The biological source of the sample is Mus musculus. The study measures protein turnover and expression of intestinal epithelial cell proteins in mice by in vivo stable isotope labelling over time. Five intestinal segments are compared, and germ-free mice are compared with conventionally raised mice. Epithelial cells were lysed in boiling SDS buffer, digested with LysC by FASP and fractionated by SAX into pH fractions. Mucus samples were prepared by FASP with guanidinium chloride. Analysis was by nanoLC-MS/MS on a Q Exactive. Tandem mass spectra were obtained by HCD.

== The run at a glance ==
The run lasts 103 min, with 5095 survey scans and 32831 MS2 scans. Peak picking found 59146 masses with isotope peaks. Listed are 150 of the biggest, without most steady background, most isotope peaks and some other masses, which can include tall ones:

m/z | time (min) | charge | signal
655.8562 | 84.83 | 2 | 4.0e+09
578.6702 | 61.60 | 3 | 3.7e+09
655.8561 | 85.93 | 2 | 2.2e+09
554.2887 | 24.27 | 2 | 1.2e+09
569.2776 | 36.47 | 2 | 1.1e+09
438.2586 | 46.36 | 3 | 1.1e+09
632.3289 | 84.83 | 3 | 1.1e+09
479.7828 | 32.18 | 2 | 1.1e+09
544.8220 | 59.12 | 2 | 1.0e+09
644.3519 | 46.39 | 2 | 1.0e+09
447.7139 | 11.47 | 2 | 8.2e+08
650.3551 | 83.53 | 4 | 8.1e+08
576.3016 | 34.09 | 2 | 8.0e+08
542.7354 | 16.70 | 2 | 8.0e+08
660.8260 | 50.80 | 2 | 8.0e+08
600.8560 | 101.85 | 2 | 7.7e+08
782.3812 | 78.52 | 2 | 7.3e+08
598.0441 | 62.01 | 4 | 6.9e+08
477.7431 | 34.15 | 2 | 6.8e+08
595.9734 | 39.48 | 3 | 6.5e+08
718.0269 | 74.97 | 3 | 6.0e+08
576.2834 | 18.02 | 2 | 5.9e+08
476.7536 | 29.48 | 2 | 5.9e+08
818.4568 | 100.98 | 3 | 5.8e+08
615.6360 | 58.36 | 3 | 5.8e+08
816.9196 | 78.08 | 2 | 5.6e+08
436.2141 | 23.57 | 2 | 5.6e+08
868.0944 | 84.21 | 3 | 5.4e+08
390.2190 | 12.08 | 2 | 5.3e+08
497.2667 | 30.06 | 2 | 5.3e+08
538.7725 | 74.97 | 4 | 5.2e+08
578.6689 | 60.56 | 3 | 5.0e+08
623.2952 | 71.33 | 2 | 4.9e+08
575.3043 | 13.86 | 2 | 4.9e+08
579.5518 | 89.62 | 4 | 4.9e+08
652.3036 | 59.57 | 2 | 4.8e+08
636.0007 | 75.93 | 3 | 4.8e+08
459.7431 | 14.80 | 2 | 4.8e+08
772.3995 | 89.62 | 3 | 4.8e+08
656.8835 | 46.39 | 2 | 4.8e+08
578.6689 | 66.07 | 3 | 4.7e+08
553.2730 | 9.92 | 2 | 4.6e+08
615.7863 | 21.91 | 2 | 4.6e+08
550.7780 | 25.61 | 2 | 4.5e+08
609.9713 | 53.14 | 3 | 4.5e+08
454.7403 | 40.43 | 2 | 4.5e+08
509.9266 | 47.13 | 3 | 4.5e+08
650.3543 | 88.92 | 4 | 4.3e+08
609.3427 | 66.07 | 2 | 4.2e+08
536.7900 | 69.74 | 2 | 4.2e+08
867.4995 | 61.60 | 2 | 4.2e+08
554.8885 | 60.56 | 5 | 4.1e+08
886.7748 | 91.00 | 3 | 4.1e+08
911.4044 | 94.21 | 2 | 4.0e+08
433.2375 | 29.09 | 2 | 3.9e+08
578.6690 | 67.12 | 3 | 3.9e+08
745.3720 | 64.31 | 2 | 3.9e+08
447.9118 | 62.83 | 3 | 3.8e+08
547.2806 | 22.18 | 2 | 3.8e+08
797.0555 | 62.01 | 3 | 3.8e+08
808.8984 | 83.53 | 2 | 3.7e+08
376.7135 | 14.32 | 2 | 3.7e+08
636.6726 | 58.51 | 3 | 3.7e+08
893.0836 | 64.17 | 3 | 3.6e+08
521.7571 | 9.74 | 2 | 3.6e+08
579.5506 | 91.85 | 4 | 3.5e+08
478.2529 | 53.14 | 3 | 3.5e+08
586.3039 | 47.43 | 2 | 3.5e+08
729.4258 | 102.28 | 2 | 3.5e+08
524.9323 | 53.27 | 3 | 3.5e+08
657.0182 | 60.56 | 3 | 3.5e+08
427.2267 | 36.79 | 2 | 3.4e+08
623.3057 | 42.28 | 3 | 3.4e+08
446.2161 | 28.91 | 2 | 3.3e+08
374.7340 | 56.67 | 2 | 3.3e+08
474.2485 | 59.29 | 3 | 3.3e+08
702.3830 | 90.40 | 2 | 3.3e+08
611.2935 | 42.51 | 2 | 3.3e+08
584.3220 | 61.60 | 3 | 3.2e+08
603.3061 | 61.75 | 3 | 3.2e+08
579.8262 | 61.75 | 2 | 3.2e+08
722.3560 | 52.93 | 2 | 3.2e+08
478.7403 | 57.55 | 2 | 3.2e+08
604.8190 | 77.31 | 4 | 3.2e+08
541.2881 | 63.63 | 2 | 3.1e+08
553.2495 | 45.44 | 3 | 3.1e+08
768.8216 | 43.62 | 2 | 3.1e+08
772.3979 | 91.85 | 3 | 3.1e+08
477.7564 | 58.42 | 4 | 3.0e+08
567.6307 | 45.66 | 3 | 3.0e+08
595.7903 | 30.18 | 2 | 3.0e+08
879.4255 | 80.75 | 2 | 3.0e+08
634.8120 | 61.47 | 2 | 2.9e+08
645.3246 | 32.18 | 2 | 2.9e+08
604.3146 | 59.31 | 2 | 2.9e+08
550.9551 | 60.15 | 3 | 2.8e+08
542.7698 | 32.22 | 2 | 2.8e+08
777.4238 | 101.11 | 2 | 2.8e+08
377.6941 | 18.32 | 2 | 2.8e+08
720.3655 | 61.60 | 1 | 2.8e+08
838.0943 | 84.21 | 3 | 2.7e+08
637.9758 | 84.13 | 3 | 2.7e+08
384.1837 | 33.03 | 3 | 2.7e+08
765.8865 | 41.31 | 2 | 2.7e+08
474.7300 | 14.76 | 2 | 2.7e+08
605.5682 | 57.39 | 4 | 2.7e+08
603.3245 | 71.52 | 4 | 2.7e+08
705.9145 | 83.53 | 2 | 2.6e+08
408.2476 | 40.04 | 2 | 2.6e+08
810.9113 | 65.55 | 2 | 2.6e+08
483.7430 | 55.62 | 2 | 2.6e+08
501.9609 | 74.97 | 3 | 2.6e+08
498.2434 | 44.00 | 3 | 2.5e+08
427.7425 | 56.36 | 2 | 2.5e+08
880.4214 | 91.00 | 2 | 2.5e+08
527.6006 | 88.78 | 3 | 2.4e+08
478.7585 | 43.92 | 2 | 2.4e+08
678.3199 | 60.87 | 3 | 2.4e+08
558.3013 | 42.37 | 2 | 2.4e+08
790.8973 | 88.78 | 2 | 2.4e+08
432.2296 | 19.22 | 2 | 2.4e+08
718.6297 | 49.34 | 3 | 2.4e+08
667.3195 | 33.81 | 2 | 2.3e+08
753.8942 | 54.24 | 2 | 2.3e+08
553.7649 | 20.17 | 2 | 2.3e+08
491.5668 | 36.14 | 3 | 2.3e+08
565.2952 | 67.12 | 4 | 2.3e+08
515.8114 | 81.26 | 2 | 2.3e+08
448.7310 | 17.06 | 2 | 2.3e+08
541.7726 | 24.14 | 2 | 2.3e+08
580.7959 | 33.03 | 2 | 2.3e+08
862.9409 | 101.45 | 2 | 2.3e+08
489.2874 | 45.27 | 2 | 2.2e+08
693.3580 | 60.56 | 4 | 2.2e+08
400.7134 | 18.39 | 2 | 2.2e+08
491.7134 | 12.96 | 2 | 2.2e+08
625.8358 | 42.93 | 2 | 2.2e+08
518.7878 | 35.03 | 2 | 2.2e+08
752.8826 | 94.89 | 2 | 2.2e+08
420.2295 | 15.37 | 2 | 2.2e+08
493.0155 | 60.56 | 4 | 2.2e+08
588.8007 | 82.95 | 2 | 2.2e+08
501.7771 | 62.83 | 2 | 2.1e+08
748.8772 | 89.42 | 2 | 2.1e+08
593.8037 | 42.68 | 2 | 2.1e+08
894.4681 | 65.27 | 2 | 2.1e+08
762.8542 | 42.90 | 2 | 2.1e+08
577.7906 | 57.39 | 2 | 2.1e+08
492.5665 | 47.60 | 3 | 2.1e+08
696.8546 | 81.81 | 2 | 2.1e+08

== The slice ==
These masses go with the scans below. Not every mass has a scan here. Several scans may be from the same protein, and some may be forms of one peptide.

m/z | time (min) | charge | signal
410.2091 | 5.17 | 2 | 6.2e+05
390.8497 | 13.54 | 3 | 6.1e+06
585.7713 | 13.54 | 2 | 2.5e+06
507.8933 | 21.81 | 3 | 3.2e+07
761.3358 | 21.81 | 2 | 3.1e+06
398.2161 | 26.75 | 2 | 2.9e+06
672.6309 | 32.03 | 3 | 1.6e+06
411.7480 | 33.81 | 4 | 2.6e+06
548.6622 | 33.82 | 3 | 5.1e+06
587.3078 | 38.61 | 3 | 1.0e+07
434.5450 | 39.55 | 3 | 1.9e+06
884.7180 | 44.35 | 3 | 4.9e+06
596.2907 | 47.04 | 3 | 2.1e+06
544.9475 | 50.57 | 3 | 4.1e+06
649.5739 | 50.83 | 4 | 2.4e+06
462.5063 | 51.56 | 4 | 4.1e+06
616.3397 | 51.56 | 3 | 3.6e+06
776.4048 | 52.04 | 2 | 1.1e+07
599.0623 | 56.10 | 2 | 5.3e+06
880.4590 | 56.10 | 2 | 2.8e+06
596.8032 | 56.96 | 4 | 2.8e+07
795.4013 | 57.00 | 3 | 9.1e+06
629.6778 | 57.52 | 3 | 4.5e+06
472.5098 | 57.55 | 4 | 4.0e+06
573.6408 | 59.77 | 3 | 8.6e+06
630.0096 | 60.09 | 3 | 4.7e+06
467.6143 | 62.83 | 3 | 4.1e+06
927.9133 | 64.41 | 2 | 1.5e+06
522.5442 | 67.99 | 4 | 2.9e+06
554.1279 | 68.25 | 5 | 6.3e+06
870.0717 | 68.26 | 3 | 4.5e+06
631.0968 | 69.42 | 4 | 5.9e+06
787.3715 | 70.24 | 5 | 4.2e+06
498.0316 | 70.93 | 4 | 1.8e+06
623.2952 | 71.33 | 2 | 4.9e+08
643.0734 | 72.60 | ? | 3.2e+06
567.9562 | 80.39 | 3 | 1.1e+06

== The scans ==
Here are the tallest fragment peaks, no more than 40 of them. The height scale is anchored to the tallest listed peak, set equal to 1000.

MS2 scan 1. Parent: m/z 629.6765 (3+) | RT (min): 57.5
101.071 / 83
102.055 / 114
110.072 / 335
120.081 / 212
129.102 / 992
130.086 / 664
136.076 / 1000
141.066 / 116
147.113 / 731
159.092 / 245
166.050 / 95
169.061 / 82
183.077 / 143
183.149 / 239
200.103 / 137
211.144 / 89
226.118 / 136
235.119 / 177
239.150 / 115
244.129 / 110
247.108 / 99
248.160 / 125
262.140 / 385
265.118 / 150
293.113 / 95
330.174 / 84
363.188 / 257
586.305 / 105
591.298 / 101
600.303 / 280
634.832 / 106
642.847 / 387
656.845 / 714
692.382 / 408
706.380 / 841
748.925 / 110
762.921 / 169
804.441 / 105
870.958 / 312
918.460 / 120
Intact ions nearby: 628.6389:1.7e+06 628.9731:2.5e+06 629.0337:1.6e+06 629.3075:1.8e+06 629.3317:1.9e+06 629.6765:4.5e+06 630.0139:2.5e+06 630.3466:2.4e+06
Assignments: 147.11 [y1], 262.14 [y2], 363.19 [y3], 330.17 [b5++], 600.30 [b9++], 656.85 [b10++], 706.38 [b11++], 762.92 [b12++], 870.96 [b14++], 129.10 [y1-H2O], 130.09 [y1-NH3], 244.13 [y2-H2O], 239.15 [b2-NH3], 120.08 [b2-NH3++], 918.46 [b7-NH3], 591.30 [b9-H2O++], 804.44 [b13-H2O++], 247.11 [internal YT-H2O], 265.12 [internal YT], 136.08 [Imm-Y]
Match: VRC(cam)SRYLYTLVITDK
ID confidence: 0.99
From: Large ribosomal subunit protein eL38 (Rpl38, Q9JJI8)

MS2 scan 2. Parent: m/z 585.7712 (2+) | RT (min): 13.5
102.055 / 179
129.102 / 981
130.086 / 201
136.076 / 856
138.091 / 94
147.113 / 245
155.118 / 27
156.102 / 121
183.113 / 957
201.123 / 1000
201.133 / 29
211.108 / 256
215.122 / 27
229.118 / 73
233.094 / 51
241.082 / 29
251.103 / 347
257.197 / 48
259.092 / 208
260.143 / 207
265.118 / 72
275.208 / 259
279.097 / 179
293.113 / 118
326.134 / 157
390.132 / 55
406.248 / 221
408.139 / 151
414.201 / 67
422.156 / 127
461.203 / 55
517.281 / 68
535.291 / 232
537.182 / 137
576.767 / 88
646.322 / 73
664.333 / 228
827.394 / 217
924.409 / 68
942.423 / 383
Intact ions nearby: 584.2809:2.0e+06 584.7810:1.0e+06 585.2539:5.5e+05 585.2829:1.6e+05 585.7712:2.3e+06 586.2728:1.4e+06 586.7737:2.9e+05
Assignments: 147.11 [y1], 275.21 [y2], 406.25 [y3], 535.29 [y4], 664.33 [y5], 827.39 [y6], 414.20 [y6++], 942.42 [y7], 229.12 [b2], 129.10 [y1-H2O], 130.09 [y1-NH3], 257.20 [y2-H2O], 517.28 [y4-H2O], 646.32 [y5-H2O], 924.41 [y7-H2O], 211.11 [b2-H2O], 326.13 [b3-H2O], 102.06 [a1], 201.12 [a2], 576.77 [precursor-H2O++], 241.08 [internal EE-H2O], 251.10 [internal DY-CO], 259.09 [internal EE], 260.14 [internal MK], 265.12 [internal YE-CO], 279.10 [internal DY], 293.11 [internal YE], 390.13 [internal EEM], 408.14 [internal DYE], 422.16 [internal YEE], 537.18 [internal DYEE], 136.08 [Imm-Y]
Match: EVDYEEMKK
ID confidence: 0.99
From: Desmoglein-2 (Dsg2, O55111)

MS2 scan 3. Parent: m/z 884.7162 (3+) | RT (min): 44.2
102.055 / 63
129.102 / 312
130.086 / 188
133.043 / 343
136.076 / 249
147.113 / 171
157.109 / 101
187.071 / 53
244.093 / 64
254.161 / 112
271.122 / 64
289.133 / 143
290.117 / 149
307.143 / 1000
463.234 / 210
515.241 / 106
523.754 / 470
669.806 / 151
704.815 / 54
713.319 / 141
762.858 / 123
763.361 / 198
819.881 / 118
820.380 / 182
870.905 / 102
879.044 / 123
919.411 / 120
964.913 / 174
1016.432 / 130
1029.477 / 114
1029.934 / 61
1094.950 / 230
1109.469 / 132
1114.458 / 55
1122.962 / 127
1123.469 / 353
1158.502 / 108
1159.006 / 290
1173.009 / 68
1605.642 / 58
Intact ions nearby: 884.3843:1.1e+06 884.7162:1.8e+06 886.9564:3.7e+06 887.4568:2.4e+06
Assignments: 147.11 [y1], 307.14 [y2], 463.23 [y4], 254.16 [b2], 523.75 [b9++], 669.81 [b11++], 713.32 [b12++], 762.86 [b13++], 819.88 [b14++], 1029.93 [b17++], 1122.96 [b19++], 129.10 [y1-H2O], 130.09 [y1-NH3], 289.13 [y2-H2O], 290.12 [y2-NH3], 1029.48 [b9-NH3], 515.24 [b9-NH3++], 704.82 [b12-NH3++], 1114.46 [b19-NH3++], 187.07 [internal EG], 244.09 [internal NE], 102.06 [Imm-E], 133.04 [Imm-C(cam)], 136.08 [Imm-Y], 763.36 [b13++ M+1], 820.38 [b14++ M+1], 1123.47 [b19++ M+1]
Match: RPEGRTYADYESVNEC(cam)MEGVC(cam)K isolated at M+2
ID confidence: 0.70
Other candidates: RPEGRTYADYESVN(deam)EC(cam)MEGVC(cam)K isolated at M+1, 0.30
The 1 Da shift has two readings: isotope or deamidation.
From: Enhancer of rudimentary homolog (Erh, P84089)

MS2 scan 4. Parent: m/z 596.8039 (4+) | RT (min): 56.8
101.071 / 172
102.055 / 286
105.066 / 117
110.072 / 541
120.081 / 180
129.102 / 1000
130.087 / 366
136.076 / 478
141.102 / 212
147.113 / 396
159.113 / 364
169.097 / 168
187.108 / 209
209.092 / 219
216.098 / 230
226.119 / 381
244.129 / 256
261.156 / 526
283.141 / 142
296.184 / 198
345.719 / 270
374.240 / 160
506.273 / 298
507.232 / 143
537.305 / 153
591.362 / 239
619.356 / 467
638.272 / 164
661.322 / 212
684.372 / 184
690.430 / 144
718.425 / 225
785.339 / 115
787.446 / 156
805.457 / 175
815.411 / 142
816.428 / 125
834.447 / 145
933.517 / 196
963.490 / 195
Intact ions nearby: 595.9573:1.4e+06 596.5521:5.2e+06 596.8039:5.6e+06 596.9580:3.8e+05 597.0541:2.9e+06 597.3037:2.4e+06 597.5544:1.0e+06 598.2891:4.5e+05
Assignments: 147.11 [y1], 261.16 [y2], 374.24 [y3], 537.31 [y4], 684.37 [y5], 815.41 [y6], 661.32 [y11++], 187.11 [b2], 506.27 [b4], 619.36 [b5], 718.43 [b6], 805.46 [b7], 933.52 [b8], 129.10 [y1-H2O], 130.09 [y1-NH3], 244.13 [y2-NH3], 169.10 [b2-H2O], 787.45 [b7-H2O], 159.11 [a2], 591.36 [a5], 690.43 [a6], 216.10 [internal SQ], 283.14 [internal PAN], 507.23 [internal PANSH], 638.27 [internal PANSHM], 101.07 [Imm-Q], 102.06 [Imm-E], 110.07 [Imm-H], 120.08 [Imm-F], 136.08 [Imm-Y]
Match: VSYRIVSQEPANSHMFYLNK isolated at M+1
ID confidence: 0.99
From: Desmoglein-2 (Dsg2, O55111)

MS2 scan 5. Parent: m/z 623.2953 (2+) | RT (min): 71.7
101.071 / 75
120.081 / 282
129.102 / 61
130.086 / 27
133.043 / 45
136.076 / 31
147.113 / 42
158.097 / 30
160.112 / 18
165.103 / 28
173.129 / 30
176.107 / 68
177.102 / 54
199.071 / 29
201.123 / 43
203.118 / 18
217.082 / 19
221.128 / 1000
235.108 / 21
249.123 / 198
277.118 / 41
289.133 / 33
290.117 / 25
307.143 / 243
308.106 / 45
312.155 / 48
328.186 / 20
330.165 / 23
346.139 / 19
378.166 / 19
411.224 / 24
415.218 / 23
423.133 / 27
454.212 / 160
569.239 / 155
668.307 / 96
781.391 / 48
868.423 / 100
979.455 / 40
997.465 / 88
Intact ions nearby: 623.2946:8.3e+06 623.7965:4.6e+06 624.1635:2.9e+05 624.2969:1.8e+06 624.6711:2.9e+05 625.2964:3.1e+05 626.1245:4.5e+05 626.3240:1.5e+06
Assignments: 147.11 [y1], 307.14 [y2], 454.21 [y3], 569.24 [y4], 668.31 [y5], 781.39 [y6], 868.42 [y7], 997.47 [y8], 249.12 [b2], 378.17 [b3], 129.10 [y1-H2O], 130.09 [y1-NH3], 289.13 [y2-H2O], 290.12 [y2-NH3], 979.46 [y8-H2O], 221.13 [a2], 173.13 [internal SL-CO], 199.07 [internal ES-H2O], 201.12 [internal SL], 217.08 [internal ES], 277.12 [internal FE], 308.11 [internal FC(cam)], 312.16 [internal ESL-H2O], 328.19 [internal LVD], 330.17 [internal ESL], 415.22 [internal SLVD], 423.13 [internal DFC(cam)], 120.08 [Imm-F], 133.04 [Imm-C(cam)]
Match: TFESLVDFC(cam)K
ID confidence: 0.99
From: Hydroxyacyl-coenzyme A dehydrogenase, mitochondrial (Hadh, Q61425)

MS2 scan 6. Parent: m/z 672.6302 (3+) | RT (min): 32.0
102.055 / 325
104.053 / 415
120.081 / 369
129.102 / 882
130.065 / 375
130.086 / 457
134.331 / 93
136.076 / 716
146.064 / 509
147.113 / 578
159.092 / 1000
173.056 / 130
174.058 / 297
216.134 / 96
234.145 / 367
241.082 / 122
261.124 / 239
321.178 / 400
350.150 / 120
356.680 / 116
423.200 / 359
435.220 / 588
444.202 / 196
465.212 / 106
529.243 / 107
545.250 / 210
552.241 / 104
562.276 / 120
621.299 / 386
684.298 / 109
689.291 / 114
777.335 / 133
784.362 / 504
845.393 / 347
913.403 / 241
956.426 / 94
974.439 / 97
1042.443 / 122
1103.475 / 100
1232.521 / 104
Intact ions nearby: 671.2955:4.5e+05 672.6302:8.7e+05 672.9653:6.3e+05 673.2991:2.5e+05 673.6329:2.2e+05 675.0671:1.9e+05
Assignments: 147.11 [y1], 234.15 [y2], 321.18 [y3], 435.22 [y4], 621.30 [y5], 784.36 [y6], 913.40 [y7], 1042.44 [y8], 174.06 [b1], 444.20 [b3], 545.25 [b4], 845.39 [b7], 423.20 [b7++], 974.44 [b8], 1103.48 [b9], 552.24 [b9++], 1232.52 [b10], 129.10 [y1-H2O], 130.09 [y1-NH3], 216.13 [y2-H2O], 356.68 [b6-H2O++], 956.43 [b8-H2O], 689.29 [b11-H2O++], 146.06 [a1], 173.06 [internal GD], 350.15 [internal YW], 102.06 [Imm-E], 104.05 [Imm-M], 136.08 [Imm-Y], 159.09 [Imm-W]
Match: (ac)-MNRTKGDEEEYWNSSK
ID confidence: 0.99
From: Spermatogenesis-defective protein 39 homolog (Vipas39, Q8BGQ1)

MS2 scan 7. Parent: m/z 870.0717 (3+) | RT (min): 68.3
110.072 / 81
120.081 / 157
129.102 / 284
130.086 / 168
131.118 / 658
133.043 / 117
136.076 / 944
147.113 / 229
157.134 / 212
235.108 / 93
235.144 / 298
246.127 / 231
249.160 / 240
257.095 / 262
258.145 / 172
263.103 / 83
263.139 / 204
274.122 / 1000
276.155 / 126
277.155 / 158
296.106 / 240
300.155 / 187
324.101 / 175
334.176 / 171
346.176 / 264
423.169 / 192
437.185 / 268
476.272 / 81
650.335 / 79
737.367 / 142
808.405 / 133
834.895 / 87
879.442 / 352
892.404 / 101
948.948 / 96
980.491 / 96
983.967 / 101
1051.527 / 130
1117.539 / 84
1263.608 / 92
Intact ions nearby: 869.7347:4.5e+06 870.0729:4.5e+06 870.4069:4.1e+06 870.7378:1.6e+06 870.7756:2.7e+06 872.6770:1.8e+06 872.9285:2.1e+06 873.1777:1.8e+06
Assignments: none made
Match: unassigned

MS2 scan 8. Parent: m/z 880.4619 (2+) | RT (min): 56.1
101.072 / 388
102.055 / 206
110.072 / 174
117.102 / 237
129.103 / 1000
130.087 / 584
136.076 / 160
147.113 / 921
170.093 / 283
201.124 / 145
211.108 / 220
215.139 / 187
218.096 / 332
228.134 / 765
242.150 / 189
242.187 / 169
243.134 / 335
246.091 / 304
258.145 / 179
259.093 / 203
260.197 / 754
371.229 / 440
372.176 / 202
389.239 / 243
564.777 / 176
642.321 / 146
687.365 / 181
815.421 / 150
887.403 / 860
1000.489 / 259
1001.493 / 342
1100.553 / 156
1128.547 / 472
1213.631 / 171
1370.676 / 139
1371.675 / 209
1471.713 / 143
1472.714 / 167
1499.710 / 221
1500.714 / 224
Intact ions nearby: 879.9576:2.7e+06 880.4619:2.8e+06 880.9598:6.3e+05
Assignments: 147.11 [y1], 260.20 [y2], 389.24 [y3], 246.09 [b2], 887.40 [b7], 1000.49 [b8], 1128.55 [b9], 564.78 [b9++], 1370.68 [b11], 1499.71 [b12], 129.10 [y1-H2O], 130.09 [y1-NH3], 242.19 [y2-H2O], 371.23 [y3-H2O], 218.10 [a2], 1100.55 [a9], 1471.71 [a12], 215.14 [internal LE-CO], 242.15 [internal LQ], 243.13 [internal LE], 259.09 [internal EE], 372.18 [internal LEE], 101.07 [Imm-Q], 102.06 [Imm-E], 1001.49 [b8 M+1], 1371.68 [b11 M+1], 1472.71 [a12 M+1], 1500.71 [b12 M+1]
Match: NMIREQDLQLEELK isolated at M+1
ID confidence: 0.90
From: General vesicular transport factor p115 (Uso1, Q9Z1Z0)

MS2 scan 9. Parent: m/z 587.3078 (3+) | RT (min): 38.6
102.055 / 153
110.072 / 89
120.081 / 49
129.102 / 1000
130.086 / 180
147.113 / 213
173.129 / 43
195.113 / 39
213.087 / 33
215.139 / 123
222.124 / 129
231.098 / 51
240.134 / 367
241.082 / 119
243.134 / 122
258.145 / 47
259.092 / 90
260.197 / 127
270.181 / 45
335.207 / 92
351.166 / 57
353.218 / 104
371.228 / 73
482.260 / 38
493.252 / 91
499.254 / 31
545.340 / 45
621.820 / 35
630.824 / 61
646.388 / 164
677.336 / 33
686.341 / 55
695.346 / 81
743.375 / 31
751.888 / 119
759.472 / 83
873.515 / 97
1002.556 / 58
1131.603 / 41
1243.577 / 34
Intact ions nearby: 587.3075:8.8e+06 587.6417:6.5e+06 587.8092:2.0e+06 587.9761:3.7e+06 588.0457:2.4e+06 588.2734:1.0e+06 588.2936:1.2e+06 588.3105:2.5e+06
Assignments: 147.11 [y1], 260.20 [y2], 545.34 [y4], 646.39 [y5], 759.47 [y6], 873.52 [y7], 1002.56 [y8], 1131.60 [y9], 630.82 [y10++], 695.35 [y11++], 751.89 [y12++], 258.15 [b2], 371.23 [b3], 686.34 [b11++], 129.10 [y1-H2O], 130.09 [y1-NH3], 621.82 [y10-H2O++], 743.38 [y12-NH3++], 240.13 [b2-H2O], 353.22 [b3-H2O], 482.26 [b4-H2O], 677.34 [b11-H2O++], 102.06 [a1], 215.14 [internal LT], 231.10 [internal EE-CO], 241.08 [internal EE-H2O], 243.13 [internal LE], 259.09 [internal EE]
Match: EKLEEEENLTRELK
ID confidence: 0.99
From: Leucine zipper protein 1 (Luzp1, Q8R4U7)

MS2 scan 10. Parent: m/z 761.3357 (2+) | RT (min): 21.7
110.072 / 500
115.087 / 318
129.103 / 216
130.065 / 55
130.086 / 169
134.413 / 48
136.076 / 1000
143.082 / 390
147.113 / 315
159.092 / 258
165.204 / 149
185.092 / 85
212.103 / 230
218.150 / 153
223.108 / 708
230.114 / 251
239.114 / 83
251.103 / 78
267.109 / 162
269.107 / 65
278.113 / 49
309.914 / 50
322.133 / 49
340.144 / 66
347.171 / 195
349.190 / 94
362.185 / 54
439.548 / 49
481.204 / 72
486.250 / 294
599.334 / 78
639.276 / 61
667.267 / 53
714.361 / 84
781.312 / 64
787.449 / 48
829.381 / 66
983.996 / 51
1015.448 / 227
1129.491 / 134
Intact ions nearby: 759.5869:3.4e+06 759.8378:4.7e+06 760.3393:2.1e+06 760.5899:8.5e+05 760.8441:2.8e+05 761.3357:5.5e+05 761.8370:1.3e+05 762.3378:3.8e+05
Assignments: 147.11 [y1], 218.15 [y2], 349.19 [y3], 486.25 [y4], 599.33 [y5], 714.36 [y6], 829.38 [y7], 1015.45 [y9], 1129.49 [y10], 143.08 [b2], 230.11 [b3], 129.10 [y1-H2O], 130.09 [y1-NH3], 212.10 [b3-H2O], 115.09 [a2], 223.11 [internal SY-CO], 251.10 [internal SY], 269.11 [internal HM], 278.11 [internal YN], 340.14 [internal HMA], 481.20 [internal DDLH], 110.07 [Imm-H], 136.08 [Imm-Y]
Match: AASYNGEDDLHMAK
ID confidence: 0.99
From: Desmoglein-2 (Dsg2, O55111)

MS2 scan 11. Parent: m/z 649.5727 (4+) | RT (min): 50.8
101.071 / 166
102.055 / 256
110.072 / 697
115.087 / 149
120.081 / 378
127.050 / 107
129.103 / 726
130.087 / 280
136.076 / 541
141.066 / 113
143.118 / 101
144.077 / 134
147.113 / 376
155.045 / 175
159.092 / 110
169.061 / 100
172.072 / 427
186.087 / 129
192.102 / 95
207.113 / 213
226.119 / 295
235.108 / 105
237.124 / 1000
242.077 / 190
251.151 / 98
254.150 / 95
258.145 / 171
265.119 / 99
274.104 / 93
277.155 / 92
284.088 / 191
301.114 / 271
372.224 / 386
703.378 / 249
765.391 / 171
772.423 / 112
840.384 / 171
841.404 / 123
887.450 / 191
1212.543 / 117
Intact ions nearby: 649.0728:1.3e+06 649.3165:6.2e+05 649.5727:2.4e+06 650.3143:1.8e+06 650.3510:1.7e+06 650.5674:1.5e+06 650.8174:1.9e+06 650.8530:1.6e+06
Assignments: 147.11 [y1], 372.22 [y3], 703.38 [y6], 172.07 [b2], 301.11 [b3], 129.10 [y1-H2O], 130.09 [y1-NH3], 258.15 [y2-NH3], 155.05 [b2-NH3], 284.09 [b3-NH3], 144.08 [a2], 101.07 [Imm-Q], 102.06 [Imm-E], 110.07 [Imm-H], 120.08 [Imm-F]
Match: NGEPGERGDLDSGLDHLKPSFPQK isolated at M+2
ID confidence: 0.60
Other candidates: anything else, 0.40
From: X-ray repair cross-complementing protein 5 (Xrcc5, P27641), if the peptide is right

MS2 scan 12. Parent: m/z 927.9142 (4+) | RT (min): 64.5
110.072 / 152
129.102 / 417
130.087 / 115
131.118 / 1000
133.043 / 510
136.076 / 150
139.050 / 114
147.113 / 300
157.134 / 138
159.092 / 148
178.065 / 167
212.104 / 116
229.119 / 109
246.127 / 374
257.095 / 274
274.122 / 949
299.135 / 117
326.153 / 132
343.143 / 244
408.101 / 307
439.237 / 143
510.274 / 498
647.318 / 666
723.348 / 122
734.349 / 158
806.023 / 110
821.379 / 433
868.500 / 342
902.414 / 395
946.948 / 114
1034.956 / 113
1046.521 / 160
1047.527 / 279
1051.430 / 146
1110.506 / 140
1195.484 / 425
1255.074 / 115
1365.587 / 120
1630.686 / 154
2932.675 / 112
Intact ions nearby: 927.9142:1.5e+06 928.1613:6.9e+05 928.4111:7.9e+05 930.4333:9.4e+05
Assignments: 147.11 [y1], 647.32 [y6], 734.35 [y7], 821.38 [y8], 1051.43 [y10], 1195.48 [y12], 1365.59 [y14], 902.41 [y18++], 723.35 [y21+++], 274.12 [b2], 129.10 [y1-H2O], 130.09 [y1-NH3], 1255.07 [y25-NH3++], 246.13 [a2], 212.10 [internal NP], 299.14 [internal NPS], 326.15 [internal PPM], 408.10 [internal C(cam)C(cam)S], 439.24 [internal PPMI], 510.27 [internal PPMIA], 110.07 [Imm-H], 133.04 [Imm-C(cam)], 159.09 [Imm-W]
Match: LC(cam)C(cam)SC(cam)ISWNPSSSRAHPPMIAVGSDDSSPNSMAK isolated at M+2
ID confidence: 0.90
From: Nucleoporin SEH1 (Seh1l, Q8R2U0)

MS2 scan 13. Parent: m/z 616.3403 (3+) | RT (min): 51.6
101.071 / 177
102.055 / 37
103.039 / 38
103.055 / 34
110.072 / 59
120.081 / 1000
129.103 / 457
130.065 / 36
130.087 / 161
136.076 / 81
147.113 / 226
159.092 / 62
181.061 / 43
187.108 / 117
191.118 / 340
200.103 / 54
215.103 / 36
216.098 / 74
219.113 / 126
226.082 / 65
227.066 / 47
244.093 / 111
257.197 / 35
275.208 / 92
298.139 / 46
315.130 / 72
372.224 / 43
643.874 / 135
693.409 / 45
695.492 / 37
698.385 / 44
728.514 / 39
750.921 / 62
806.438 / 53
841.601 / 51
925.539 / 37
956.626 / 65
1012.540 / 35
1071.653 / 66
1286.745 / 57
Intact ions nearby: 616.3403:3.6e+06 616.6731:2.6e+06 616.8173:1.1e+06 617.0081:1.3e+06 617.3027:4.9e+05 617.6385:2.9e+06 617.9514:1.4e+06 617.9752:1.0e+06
Assignments: 147.11 [y1], 275.21 [y2], 728.51 [y6], 841.60 [y7], 956.63 [y8], 1071.65 [y9], 1286.75 [y11], 643.87 [y11++], 693.41 [y12++], 750.92 [y13++], 219.11 [b2], 129.10 [y1-H2O], 130.09 [y1-NH3], 257.20 [y2-H2O], 806.44 [y14-NH3++], 191.12 [a2], 187.11 [internal VS], 200.10 [internal AQ], 215.10 [internal DV], 216.10 [internal SQ], 244.09 [internal QD], 315.13 [internal AQD], 101.07 [Imm-Q], 120.08 [Imm-F]
Match: FAQDVSQDDLIRAIKK
ID confidence: 0.99
From: Vacuolar-sorting protein SNF8 (Snf8, Q9CZ28)

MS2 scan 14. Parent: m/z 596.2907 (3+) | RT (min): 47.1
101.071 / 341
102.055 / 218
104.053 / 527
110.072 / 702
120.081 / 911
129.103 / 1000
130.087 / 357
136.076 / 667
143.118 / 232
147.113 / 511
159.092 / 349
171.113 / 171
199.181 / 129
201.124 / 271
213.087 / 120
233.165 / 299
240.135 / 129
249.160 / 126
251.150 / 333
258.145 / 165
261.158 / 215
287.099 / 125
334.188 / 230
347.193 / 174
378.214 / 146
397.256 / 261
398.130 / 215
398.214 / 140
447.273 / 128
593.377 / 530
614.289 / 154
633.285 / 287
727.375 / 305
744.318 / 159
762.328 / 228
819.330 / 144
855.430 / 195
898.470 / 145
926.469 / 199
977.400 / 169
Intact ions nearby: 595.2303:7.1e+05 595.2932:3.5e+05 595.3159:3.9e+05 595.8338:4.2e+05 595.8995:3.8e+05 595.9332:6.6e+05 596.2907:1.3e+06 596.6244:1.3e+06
Assignments: 147.11 [y1], 347.19 [y3], 633.29 [y6], 762.33 [y7], 614.29 [b5], 727.38 [b6], 855.43 [b7], 926.47 [b8], 129.10 [y1-H2O], 130.09 [y1-NH3], 258.15 [y2-H2O], 744.32 [y7-H2O], 898.47 [a8], 287.10 [internal NGD], 101.07 [Imm-Q], 102.06 [Imm-E]
Match: NDDRLLQAVENGDAEK
ID confidence: 0.99
From: Ankycorbin (Rai14, Q9EP71)

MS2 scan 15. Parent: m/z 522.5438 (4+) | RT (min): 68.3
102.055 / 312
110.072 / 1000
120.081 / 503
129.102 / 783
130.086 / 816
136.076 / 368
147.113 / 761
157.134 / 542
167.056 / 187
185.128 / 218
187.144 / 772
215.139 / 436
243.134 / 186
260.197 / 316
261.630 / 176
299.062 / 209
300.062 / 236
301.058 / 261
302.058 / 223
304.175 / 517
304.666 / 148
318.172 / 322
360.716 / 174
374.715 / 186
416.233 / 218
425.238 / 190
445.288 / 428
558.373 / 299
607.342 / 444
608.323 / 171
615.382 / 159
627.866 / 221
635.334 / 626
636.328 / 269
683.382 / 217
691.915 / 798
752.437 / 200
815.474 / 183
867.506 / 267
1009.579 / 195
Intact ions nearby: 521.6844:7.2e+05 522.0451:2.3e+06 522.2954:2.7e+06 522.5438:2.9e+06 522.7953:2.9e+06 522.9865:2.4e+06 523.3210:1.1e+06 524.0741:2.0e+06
Assignments: 147.11 [y1], 260.20 [y2], 615.38 [y5], 752.44 [y6], 261.63 [b5++], 635.33 [b6], 318.17 [b6++], 374.72 [b7++], 425.24 [b8++], 129.10 [y1-H2O], 130.09 [y1-NH3], 416.23 [b8-H2O++], 607.34 [a6], 102.06 [Imm-E], 110.07 [Imm-H]
Match: HRNGGLITLEELHQQVLK isolated at M+2
ID confidence: 0.90
From: Vacuolar-sorting protein SNF8 (Snf8, Q9CZ28)

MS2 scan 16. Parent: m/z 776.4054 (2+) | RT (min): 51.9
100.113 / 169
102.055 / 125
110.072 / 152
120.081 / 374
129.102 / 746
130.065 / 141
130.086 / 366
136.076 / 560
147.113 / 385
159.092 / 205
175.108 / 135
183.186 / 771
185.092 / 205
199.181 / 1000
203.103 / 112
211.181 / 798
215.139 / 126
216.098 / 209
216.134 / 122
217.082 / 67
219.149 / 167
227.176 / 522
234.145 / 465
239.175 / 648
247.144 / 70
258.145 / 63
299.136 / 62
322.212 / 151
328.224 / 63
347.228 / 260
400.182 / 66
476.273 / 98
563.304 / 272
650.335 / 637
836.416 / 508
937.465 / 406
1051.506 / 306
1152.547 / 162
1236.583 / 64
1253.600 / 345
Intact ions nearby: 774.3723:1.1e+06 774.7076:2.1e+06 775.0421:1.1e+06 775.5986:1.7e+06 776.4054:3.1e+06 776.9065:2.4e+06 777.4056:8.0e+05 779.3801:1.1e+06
Assignments: none made
Match: no reliable match

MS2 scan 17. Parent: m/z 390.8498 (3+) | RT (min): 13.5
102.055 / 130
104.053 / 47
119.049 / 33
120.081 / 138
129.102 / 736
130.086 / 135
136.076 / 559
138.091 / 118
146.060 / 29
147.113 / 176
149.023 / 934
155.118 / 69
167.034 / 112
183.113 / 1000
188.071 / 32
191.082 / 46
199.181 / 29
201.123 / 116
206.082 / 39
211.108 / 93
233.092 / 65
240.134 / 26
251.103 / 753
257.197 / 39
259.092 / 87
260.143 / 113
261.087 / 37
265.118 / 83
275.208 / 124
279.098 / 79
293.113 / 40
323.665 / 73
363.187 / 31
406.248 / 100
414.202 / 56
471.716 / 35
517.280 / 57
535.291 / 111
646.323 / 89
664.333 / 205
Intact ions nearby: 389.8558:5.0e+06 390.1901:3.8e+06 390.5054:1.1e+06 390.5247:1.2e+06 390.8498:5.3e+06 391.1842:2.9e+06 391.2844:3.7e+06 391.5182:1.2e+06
The same neutral mass as scan 2, in a different charge state and at about the same time. Shared peaks include scan 2's y1, y2, y3, y4, y5 and y6++.
Assignments: 147.11 [y1], 275.21 [y2], 406.25 [y3], 535.29 [y4], 664.33 [y5], 414.20 [y6++], 471.72 [y7++], 129.10 [y1-H2O], 130.09 [y1-NH3], 257.20 [y2-H2O], 517.28 [y4-H2O], 646.32 [y5-H2O], 323.67 [y5-H2O++], 211.11 [b2-H2O], 102.06 [a1], 201.12 [a2], 104.05 [Imm-M], 136.08 [Imm-Y]
Match: EVDYEEMKK
ID confidence: 0.99
From: Desmoglein-2 (Dsg2, O55111)

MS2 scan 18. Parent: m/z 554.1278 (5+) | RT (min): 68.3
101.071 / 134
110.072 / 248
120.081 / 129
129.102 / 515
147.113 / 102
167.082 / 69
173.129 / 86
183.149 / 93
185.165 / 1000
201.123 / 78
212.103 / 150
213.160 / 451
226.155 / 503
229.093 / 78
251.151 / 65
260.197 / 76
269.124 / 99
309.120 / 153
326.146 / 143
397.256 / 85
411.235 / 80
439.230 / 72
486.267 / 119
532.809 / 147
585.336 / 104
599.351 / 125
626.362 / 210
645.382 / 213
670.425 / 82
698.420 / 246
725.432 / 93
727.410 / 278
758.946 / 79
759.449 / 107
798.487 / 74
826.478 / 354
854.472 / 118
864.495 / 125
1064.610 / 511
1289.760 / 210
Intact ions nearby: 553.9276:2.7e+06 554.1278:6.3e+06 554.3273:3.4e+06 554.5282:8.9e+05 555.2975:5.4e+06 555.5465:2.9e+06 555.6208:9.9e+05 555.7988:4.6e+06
Assignments: 147.11 [y1], 260.20 [y2], 397.26 [y3], 626.36 [y5], 725.43 [y6], 854.47 [y7], 1064.61 [y9], 532.81 [y9++], 1289.76 [y11], 645.38 [y11++], 758.95 [y14++], 864.50 [y16++], 213.16 [b2], 698.42 [b6], 129.10 [y1-H2O], 185.17 [a2], 670.43 [a6], 173.13 [internal VT-CO], 201.12 [internal VT], 212.10 [internal PN], 226.16 [internal PK], 229.09 [internal NGG], 251.15 [internal HL], 269.12 [internal PNG], 326.15 [internal PNGG], 439.23 [internal PNGGI], 486.27 [internal VTER], 101.07 [Imm-Q], 110.07 [Imm-H], 759.45 [y14++ M+1]
Match: VLVTERVIQPNGGIPKPLEVTQHLK isolated at M+1
ID confidence: 0.99
From: Desmoglein-2 (Dsg2, O55111)

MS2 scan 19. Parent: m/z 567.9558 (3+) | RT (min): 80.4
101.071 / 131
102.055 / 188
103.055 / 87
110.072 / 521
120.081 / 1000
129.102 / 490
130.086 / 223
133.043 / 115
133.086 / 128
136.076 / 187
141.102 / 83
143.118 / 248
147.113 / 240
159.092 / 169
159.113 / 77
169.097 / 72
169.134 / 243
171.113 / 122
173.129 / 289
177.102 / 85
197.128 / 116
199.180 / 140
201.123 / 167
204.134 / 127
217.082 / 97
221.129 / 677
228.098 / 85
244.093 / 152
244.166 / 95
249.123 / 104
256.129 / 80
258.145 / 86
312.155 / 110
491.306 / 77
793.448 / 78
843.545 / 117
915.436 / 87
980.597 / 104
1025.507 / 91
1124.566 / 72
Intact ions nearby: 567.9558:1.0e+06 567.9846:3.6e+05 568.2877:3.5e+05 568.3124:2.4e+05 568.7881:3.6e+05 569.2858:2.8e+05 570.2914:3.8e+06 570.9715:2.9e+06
Assignments: 147.11 [y1], 204.13 [y2], 159.11 [y3++], 1025.51 [y8], 249.12 [b2], 129.10 [y1-H2O], 130.09 [y1-NH3], 201.12 [y4-NH3++], 221.13 [a2], 102.06 [Imm-E], 120.08 [Imm-F], 133.04 [Imm-C(cam)]
Match: TFESLVDFC(cam)K(cam)TLGK
ID confidence: 0.30
Other candidates: TFESLVD(cam)FC(cam)KTLGK, 0.10; anything else, 0.60
Same sequence; the site is what is uncertain.
From: Hydroxyacyl-coenzyme A dehydrogenase, mitochondrial (Hadh, Q61425), if the peptide is right

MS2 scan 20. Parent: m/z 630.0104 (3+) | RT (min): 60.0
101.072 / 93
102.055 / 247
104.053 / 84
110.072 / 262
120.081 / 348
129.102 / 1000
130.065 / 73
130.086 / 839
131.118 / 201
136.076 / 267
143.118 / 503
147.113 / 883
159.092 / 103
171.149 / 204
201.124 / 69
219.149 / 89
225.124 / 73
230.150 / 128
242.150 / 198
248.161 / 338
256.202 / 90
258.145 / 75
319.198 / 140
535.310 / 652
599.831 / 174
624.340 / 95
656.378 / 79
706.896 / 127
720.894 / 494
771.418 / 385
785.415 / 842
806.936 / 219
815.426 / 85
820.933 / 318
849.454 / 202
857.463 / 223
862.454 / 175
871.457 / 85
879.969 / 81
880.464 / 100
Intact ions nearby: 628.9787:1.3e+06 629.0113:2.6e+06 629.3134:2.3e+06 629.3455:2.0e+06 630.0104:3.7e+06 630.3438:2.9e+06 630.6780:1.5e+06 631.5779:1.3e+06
Assignments: 147.11 [y1], 248.16 [y2], 319.20 [y3], 242.15 [b2], 535.31 [b9++], 599.83 [b10++], 656.38 [b11++], 720.89 [b12++], 785.42 [b13++], 820.93 [b14++], 871.46 [b15++], 129.10 [y1-H2O], 130.09 [y1-NH3], 230.15 [y2-H2O], 771.42 [y13-H2O++], 815.43 [y14-NH3++], 225.12 [b2-NH3], 862.45 [b15-H2O++], 624.34 [precursor-NH3+++], 201.12 [internal SL], 101.07 [Imm-Q], 102.06 [Imm-E]
Match: LQSLSRRLDELEEATK
ID confidence: 0.99
From: Leucine zipper protein 1 (Luzp1, Q8R4U7)

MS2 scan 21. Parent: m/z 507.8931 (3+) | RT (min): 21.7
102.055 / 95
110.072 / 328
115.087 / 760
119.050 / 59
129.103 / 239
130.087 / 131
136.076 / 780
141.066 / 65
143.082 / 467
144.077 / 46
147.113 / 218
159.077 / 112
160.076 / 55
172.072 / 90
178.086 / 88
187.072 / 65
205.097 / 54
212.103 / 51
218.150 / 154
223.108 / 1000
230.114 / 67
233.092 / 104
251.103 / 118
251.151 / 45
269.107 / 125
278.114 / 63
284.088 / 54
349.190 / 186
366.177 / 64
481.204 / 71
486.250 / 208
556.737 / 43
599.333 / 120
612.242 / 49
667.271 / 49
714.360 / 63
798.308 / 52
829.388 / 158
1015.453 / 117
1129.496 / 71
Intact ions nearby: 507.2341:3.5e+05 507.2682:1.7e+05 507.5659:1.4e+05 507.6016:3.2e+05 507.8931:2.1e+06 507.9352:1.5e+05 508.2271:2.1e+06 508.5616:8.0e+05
The same neutral mass as scan 10, at another charge and at about the same time. Recurring here: that scan's y2, y3, y4, y5, y6, y7, y9 and y10.
Assignments: 147.11 [y1], 218.15 [y2], 349.19 [y3], 486.25 [y4], 599.33 [y5], 714.36 [y6], 829.39 [y7], 1015.45 [y9], 1129.50 [y10], 143.08 [b2], 230.11 [b3], 129.10 [y1-H2O], 130.09 [y1-NH3], 556.74 [y10-NH3++], 212.10 [b3-H2O], 115.09 [a2], 141.07 [internal AS-H2O], 144.08 [internal NG-CO], 159.08 [internal AS], 172.07 [internal NG], 187.07 [internal GE], 223.11 [internal SY-CO], 233.09 [internal SY-H2O], 251.10 [internal SY], 251.15 [internal LH], 269.11 [internal HM], 278.11 [internal YN], 366.18 [internal DLH], 481.20 [internal DDLH], 102.06 [Imm-E], 110.07 [Imm-H], 136.08 [Imm-Y]
Match: AASYNGEDDLHMAK
ID confidence: 0.99
From: Desmoglein-2 (Dsg2, O55111)

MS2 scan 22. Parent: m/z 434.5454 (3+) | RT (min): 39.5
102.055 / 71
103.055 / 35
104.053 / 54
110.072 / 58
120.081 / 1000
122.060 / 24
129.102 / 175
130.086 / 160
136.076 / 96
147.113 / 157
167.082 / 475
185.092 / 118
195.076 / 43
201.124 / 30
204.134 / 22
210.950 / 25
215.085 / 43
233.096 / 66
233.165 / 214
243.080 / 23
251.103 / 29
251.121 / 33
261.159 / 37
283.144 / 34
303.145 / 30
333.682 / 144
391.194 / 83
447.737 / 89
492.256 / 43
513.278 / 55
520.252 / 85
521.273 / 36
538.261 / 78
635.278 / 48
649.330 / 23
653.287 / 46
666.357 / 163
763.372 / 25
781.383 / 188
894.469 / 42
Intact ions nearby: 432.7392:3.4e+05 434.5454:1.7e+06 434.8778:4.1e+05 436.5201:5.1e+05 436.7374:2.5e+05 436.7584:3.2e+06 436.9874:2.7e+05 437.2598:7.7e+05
Assignments: 147.11 [y1], 666.36 [y5], 333.68 [y5++], 781.38 [y6], 391.19 [y6++], 894.47 [y7], 447.74 [y7++], 521.27 [y8++], 129.10 [y1-H2O], 130.09 [y1-NH3], 649.33 [y5-NH3], 763.37 [y6-H2O], 243.08 [b2-H2O], 102.06 [a1], 233.10 [a2], 233.17 [internal FL-CO], 261.16 [internal FL], 520.25 [internal YRAE], 104.05 [Imm-M], 120.08 [Imm-F], 136.08 [Imm-Y]
Match: EMFLDYRAEK
ID confidence: 0.99
From: ADP-ribosylation factor-like protein 2-binding protein (Arl2bp, Q9D385)

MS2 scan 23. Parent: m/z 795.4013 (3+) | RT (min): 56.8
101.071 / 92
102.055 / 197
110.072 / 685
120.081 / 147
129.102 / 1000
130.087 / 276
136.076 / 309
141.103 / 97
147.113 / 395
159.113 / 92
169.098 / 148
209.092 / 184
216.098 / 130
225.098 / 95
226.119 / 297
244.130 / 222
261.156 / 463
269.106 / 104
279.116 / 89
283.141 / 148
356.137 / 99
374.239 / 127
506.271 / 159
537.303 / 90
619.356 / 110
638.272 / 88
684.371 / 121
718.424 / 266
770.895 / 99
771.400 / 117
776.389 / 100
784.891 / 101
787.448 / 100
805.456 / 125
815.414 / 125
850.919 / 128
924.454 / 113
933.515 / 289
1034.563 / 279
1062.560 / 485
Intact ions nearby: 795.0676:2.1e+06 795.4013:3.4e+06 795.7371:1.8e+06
Assignments: 147.11 [y1], 261.16 [y2], 374.24 [y3], 537.30 [y4], 684.37 [y5], 815.41 [y6], 506.27 [b4], 619.36 [b5], 718.42 [b6], 805.46 [b7], 933.52 [b8], 1062.56 [b9], 784.89 [b14++], 129.10 [y1-H2O], 130.09 [y1-NH3], 244.13 [y2-NH3], 169.10 [b2-H2O], 787.45 [b7-H2O], 159.11 [a2], 1034.56 [a9], 216.10 [internal SQ], 225.10 [internal SH], 269.11 [internal HM], 279.12 [internal MF], 283.14 [internal PAN], 356.14 [internal SHM], 638.27 [internal PANSHM], 101.07 [Imm-Q], 102.06 [Imm-E], 110.07 [Imm-H], 120.08 [Imm-F], 136.08 [Imm-Y]
Match: VSYRIVSQEPANSHMFYLNK isolated at M+1
ID confidence: 0.99
From: Desmoglein-2 (Dsg2, O55111)

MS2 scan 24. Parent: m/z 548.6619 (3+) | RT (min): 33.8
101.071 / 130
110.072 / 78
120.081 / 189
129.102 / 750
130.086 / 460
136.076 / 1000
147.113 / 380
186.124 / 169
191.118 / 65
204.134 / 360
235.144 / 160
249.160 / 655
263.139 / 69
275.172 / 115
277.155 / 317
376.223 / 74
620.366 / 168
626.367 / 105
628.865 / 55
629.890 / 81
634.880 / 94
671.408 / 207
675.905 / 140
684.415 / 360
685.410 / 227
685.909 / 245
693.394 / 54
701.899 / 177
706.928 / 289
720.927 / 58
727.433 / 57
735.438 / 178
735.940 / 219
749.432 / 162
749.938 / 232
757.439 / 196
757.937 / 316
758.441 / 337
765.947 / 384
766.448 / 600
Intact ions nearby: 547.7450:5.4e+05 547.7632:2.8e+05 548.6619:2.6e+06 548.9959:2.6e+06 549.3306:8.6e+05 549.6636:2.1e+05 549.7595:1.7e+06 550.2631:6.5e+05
Assignments: 147.11 [y1], 204.13 [y2], 275.17 [y3], 634.88 [y11++], 684.42 [y12++], 765.95 [y13++], 277.16 [b2], 376.22 [b3], 685.41 [b11++], 720.93 [b12++], 749.43 [b13++], 129.10 [y1-H2O], 130.09 [y1-NH3], 186.12 [y2-H2O], 626.37 [y11-NH3++], 675.91 [y12-NH3++], 757.44 [y13-NH3++], 249.16 [a2], 235.14 [internal YV-CO], 263.14 [internal YV], 101.07 [Imm-Q], 136.08 [Imm-Y], 685.91 [b11++ M+1], 749.94 [b13++ M+1], 757.94 [y13-NH3++ M+1], 758.44 [y13-NH3++ M+2], 766.45 [y13++ M+1]
Match: IYVLLRRQAQQAGK
ID confidence: 0.90
From: Enhancer of rudimentary homolog (Erh, P84089)

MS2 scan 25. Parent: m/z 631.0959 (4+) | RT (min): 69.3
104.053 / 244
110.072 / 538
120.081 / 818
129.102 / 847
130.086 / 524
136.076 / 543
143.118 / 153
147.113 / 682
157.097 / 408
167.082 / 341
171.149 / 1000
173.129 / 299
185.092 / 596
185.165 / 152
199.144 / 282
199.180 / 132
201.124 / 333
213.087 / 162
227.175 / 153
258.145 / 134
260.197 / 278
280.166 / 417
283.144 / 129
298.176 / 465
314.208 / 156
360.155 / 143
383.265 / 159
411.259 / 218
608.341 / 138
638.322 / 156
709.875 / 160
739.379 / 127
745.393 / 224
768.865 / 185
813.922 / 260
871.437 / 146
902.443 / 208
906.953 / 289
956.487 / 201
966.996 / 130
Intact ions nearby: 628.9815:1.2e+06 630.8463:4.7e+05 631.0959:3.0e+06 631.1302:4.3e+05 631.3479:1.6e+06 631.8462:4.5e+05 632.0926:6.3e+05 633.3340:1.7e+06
Assignments: 147.11 [y1], 260.20 [y2], 709.88 [y15++], 745.39 [y16++], 813.92 [y17++], 871.44 [y18++], 906.95 [y19++], 956.49 [y20++], 199.14 [b2], 129.10 [y1-H2O], 130.09 [y1-NH3], 171.15 [a2], 258.15 [internal SAV], 280.17 [internal PSL-H2O], 298.18 [internal PSL], 314.21 [internal SLL], 411.26 [internal PSLL], 104.05 [Imm-M], 110.07 [Imm-H]
Match: VVPSLLVADHAESSAVRGGVGGAMLK isolated at M+1
ID confidence: 0.90
From: Desmoglein-2 (Dsg2, O55111)

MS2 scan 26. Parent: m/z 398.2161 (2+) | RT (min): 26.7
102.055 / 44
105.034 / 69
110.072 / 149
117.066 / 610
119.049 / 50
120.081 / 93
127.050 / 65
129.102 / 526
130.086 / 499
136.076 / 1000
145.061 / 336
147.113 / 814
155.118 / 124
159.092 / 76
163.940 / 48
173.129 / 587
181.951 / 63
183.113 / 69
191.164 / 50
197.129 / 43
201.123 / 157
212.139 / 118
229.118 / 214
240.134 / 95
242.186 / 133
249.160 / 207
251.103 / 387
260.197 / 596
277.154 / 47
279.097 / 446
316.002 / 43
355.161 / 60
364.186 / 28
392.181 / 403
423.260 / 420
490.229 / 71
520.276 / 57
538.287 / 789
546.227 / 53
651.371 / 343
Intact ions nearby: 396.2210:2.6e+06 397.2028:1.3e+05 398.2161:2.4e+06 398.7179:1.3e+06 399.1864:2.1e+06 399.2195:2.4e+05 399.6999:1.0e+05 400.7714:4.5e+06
Assignments: 147.11 [y1], 260.20 [y2], 423.26 [y3], 538.29 [y4], 651.37 [y5], 145.06 [b2], 129.10 [y1-H2O], 130.09 [y1-NH3], 242.19 [y2-H2O], 520.28 [y4-H2O], 127.05 [b2-H2O], 240.13 [b3-H2O], 355.16 [b4-H2O], 117.07 [a2], 173.13 [internal SL-CO], 183.11 [internal SL-H2O], 201.12 [internal SL], 229.12 [internal LD], 249.16 [internal YL-CO], 251.10 [internal DY-CO], 277.15 [internal YL], 279.10 [internal DY], 392.18 [internal LDY], 136.08 [Imm-Y]
Match: GSLDYLK
ID confidence: 0.99
From: Leucine zipper protein 1 (Luzp1, Q8R4U7)

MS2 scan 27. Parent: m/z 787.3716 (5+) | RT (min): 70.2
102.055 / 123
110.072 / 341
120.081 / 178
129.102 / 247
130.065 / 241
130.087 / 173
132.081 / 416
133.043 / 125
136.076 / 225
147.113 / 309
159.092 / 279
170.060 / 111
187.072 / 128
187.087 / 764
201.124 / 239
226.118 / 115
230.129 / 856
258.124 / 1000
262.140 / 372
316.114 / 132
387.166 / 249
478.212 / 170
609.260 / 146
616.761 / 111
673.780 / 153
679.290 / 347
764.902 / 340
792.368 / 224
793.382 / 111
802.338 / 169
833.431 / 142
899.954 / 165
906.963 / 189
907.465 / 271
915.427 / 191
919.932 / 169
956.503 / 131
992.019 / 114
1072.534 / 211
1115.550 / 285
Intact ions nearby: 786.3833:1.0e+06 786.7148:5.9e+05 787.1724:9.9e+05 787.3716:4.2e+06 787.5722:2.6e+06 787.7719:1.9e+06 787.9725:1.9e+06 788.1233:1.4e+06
Assignments: 147.11 [y1], 262.14 [y2], 478.21 [y4], 679.29 [y6], 792.37 [y7], 764.90 [y13++], 833.43 [y14++], 906.96 [y15++], 956.50 [y16++], 992.02 [y17++], 1115.55 [y19++], 258.12 [b2], 387.17 [b3], 802.34 [b13++], 129.10 [y1-H2O], 130.09 [y1-NH3], 187.09 [y3-H2O++], 230.13 [a2], 201.12 [internal LS], 102.06 [Imm-E], 110.07 [Imm-H], 120.08 [Imm-F], 133.04 [Imm-C(cam)], 136.08 [Imm-Y], 159.09 [Imm-W], 907.47 [y15++ M+1]
Match: AWEVDTC(cam)RGHYNNVSC(cam)AVFHPRQELILSNSEDK isolated at M+1
ID confidence: 0.90
From: Coatomer subunit alpha (Copa, Q8CIE6)

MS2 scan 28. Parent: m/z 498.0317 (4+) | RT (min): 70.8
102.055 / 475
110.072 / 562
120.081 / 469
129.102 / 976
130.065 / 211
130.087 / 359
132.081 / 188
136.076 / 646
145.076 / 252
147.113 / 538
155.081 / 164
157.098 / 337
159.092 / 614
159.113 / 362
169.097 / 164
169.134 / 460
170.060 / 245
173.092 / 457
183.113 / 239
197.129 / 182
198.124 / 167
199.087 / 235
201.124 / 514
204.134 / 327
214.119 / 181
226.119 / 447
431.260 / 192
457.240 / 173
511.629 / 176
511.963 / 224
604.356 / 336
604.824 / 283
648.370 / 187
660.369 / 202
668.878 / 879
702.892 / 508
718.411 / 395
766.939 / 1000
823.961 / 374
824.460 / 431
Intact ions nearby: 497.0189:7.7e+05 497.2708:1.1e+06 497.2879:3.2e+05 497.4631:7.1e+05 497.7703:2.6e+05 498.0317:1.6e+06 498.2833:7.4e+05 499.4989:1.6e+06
Assignments: 147.11 [y1], 604.36 [y9++], 668.88 [y10++], 718.41 [y11++], 766.94 [y12++], 511.63 [y12+++], 823.96 [y13++], 157.10 [b2], 457.24 [b5], 130.09 [y1-NH3], 660.37 [y10-NH3++], 226.12 [b3-H2O], 129.10 [a2], 169.13 [internal PV-CO], 197.13 [internal PV], 214.12 [internal VN], 102.06 [Imm-E], 120.08 [Imm-F], 511.96 [y12+++ M+1], 824.46 [y13++ M+1]
Match: VGSVNPVENFRFLVRQK
ID confidence: 0.90
From: X-ray repair cross-complementing protein 5 (Xrcc5, P27641)

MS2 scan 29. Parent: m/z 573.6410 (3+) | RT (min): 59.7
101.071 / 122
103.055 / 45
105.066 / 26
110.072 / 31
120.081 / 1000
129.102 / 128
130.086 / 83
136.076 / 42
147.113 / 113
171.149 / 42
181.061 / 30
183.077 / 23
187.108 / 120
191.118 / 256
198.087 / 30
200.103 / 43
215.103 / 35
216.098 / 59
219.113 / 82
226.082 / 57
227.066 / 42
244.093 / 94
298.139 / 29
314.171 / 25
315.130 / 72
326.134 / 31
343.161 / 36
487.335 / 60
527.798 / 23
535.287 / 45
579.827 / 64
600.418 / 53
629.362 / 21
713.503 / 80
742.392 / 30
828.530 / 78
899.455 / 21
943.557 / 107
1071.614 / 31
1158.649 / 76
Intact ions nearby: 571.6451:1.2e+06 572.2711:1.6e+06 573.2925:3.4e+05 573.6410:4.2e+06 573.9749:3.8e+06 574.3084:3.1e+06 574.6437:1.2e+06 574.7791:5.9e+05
Against scan 13, the neutral mass is about 128.10 Da lighter. The peaks in common include that scan's b2 and y1. Shifted by that mass: scan 13's y6 to 600.42 (y5 here), y7 to 713.50 (y6 here), y8 to 828.53 (y7 here), y9 to 943.56 (y8 here), y11 to 1158.65 (y10 here).
Assignments: 147.11 [y1], 487.34 [y4], 600.42 [y5], 713.50 [y6], 828.53 [y7], 943.56 [y8], 1071.61 [y9], 1158.65 [y10], 579.83 [y10++], 629.36 [y11++], 219.11 [b2], 129.10 [y1-H2O], 130.09 [y1-NH3], 527.80 [y9-NH3++], 742.39 [y13-NH3++], 191.12 [a2], 187.11 [internal VS], 198.09 [internal SQ-H2O], 200.10 [internal AQ], 215.10 [internal DV], 216.10 [internal SQ], 244.09 [internal QD], 315.13 [internal AQD], 343.16 [internal QDV], 101.07 [Imm-Q], 120.08 [Imm-F]
Match: FAQDVSQDDLIRAIK
ID confidence: 0.99
From: Vacuolar-sorting protein SNF8 (Snf8, Q9CZ28)

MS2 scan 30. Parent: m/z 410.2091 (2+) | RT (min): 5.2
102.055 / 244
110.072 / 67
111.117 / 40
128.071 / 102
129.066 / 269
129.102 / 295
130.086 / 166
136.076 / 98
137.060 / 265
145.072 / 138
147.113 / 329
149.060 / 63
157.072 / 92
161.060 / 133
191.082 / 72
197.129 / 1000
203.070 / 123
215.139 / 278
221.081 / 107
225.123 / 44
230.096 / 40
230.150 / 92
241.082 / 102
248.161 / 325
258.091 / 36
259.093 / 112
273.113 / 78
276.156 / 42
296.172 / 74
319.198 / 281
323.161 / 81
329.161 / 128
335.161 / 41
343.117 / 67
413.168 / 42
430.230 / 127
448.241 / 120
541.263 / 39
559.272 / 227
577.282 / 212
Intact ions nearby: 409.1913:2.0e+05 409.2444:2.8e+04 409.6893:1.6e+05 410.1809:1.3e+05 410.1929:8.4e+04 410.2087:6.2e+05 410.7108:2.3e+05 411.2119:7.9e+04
Relative to scan 20, this peptide measures about 1068.61 Da lighter. Recurring here: that scan's y1, y2 and y3.
Assignments: 147.11 [y1], 248.16 [y2], 319.20 [y3], 448.24 [y4], 577.28 [y5], 129.10 [y1-H2O], 130.09 [y1-NH3], 230.15 [y2-H2O], 430.23 [y4-H2O], 559.27 [y5-H2O], 225.12 [b2-H2O], 102.06 [a1], 215.14 [a2]
Match: ELEEATK
ID confidence: 0.80
Other candidates: EIEEATK, 0.20
The sequence fits with Ile and with Leu.
From: Leucine zipper protein 1 (Luzp1, Q8R4U7) (or a close relative)

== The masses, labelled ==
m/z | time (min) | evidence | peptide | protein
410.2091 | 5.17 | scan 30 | ELEEATK (I or L uncertain) | Luzp1 (or a close relative)
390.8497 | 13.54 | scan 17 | EVDYEEMKK | Dsg2
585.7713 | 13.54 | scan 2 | EVDYEEMKK | Dsg2
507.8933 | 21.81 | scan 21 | AASYNGEDDLHMAK | Dsg2
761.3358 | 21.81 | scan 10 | AASYNGEDDLHMAK | Dsg2
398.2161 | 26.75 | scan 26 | GSLDYLK | Luzp1
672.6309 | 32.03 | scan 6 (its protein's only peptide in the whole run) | (ac)-MNRTKGDEEEYWNSSK | Vipas39 (rests on one peptide)
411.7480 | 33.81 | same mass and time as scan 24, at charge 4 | IYVLLRRQAQQAGK | Erh
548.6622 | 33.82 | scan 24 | IYVLLRRQAQQAGK | Erh
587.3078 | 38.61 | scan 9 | EKLEEEENLTRELK | Luzp1
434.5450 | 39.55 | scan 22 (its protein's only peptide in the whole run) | EMFLDYRAEK | Arl2bp (rests on one peptide)
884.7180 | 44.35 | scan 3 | RPEGRTYADYESVNEC(cam)MEGVC(cam)K isolated at M+2 (uncertain) | Erh
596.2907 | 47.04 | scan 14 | NDDRLLQAVENGDAEK | Rai14
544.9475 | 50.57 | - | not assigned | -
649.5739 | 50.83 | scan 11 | NGEPGERGDLDSGLDHLKPSFPQK isolated at M+2 (uncertain) | Xrcc5, if the peptide is right
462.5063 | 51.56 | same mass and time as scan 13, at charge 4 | FAQDVSQDDLIRAIKK | Snf8
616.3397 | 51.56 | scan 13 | FAQDVSQDDLIRAIKK | Snf8
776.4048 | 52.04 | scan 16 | not assigned | -
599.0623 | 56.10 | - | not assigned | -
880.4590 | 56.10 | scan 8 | NMIREQDLQLEELK isolated at M+1 | Uso1
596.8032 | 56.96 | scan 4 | VSYRIVSQEPANSHMFYLNK isolated at M+1 | Dsg2
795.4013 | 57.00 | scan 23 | VSYRIVSQEPANSHMFYLNK isolated at M+1 | Dsg2
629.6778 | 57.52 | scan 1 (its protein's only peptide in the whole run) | VRC(cam)SRYLYTLVITDK | Rpl38 (rests on one peptide)
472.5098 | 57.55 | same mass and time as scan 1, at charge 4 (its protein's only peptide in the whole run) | VRC(cam)SRYLYTLVITDK | Rpl38 (rests on one peptide)
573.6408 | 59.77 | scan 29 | FAQDVSQDDLIRAIK | Snf8
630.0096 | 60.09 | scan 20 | LQSLSRRLDELEEATK | Luzp1
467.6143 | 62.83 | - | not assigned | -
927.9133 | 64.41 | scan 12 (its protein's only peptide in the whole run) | LC(cam)C(cam)SC(cam)ISWNPSSSRAHPPMIAVGSDDSSPNSMAK isolated at M+2 | Seh1l (rests on one peptide)
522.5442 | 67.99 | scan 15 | HRNGGLITLEELHQQVLK isolated at M+2 | Snf8
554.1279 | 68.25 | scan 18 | VLVTERVIQPNGGIPKPLEVTQHLK isolated at M+1 | Dsg2
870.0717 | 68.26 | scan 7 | not assigned | -
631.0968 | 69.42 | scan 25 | VVPSLLVADHAESSAVRGGVGGAMLK isolated at M+1 | Dsg2
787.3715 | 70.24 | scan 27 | AWEVDTC(cam)RGHYNNVSC(cam)AVFHPRQELILSNSEDK isolated at M+1 | Copa
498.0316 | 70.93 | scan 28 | VGSVNPVENFRFLVRQK | Xrcc5
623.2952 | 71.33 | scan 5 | TFESLVDFC(cam)K | Hadh
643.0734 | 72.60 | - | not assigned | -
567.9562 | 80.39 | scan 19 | TFESLVDFC(cam)K(cam)TLGK (only a guess) | Hadh, if the peptide is right

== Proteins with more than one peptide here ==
- Scans 2, 4, 10, 17, 18, 21, 23 and 25: 5 peptides of Desmoglein-2 (Dsg2, O55111). These scans cover residues 201-220, 344-352, 673-698, 784-797 and 988-1012 of its 1122 residues.
- Scans 3 and 24: 2 peptides of Enhancer of rudimentary homolog (Erh, P84089). These scans cover residues 13-34 and 91-104 of its 104 residues.
- Scans 9, 20, 26 and 30: 4 peptides of Leucine zipper protein 1 (Luzp1, Q8R4U7). These scans cover residues 20-35, 94-107 and 260-266 of its 1068 residues. 1 of the peptides could also come from a close relative.
- Scans 13, 15 and 29: 3 peptides of Vacuolar-sorting protein SNF8 (Snf8, Q9CZ28). These scans cover residues 113-130 and 135-150 of its 258 residues.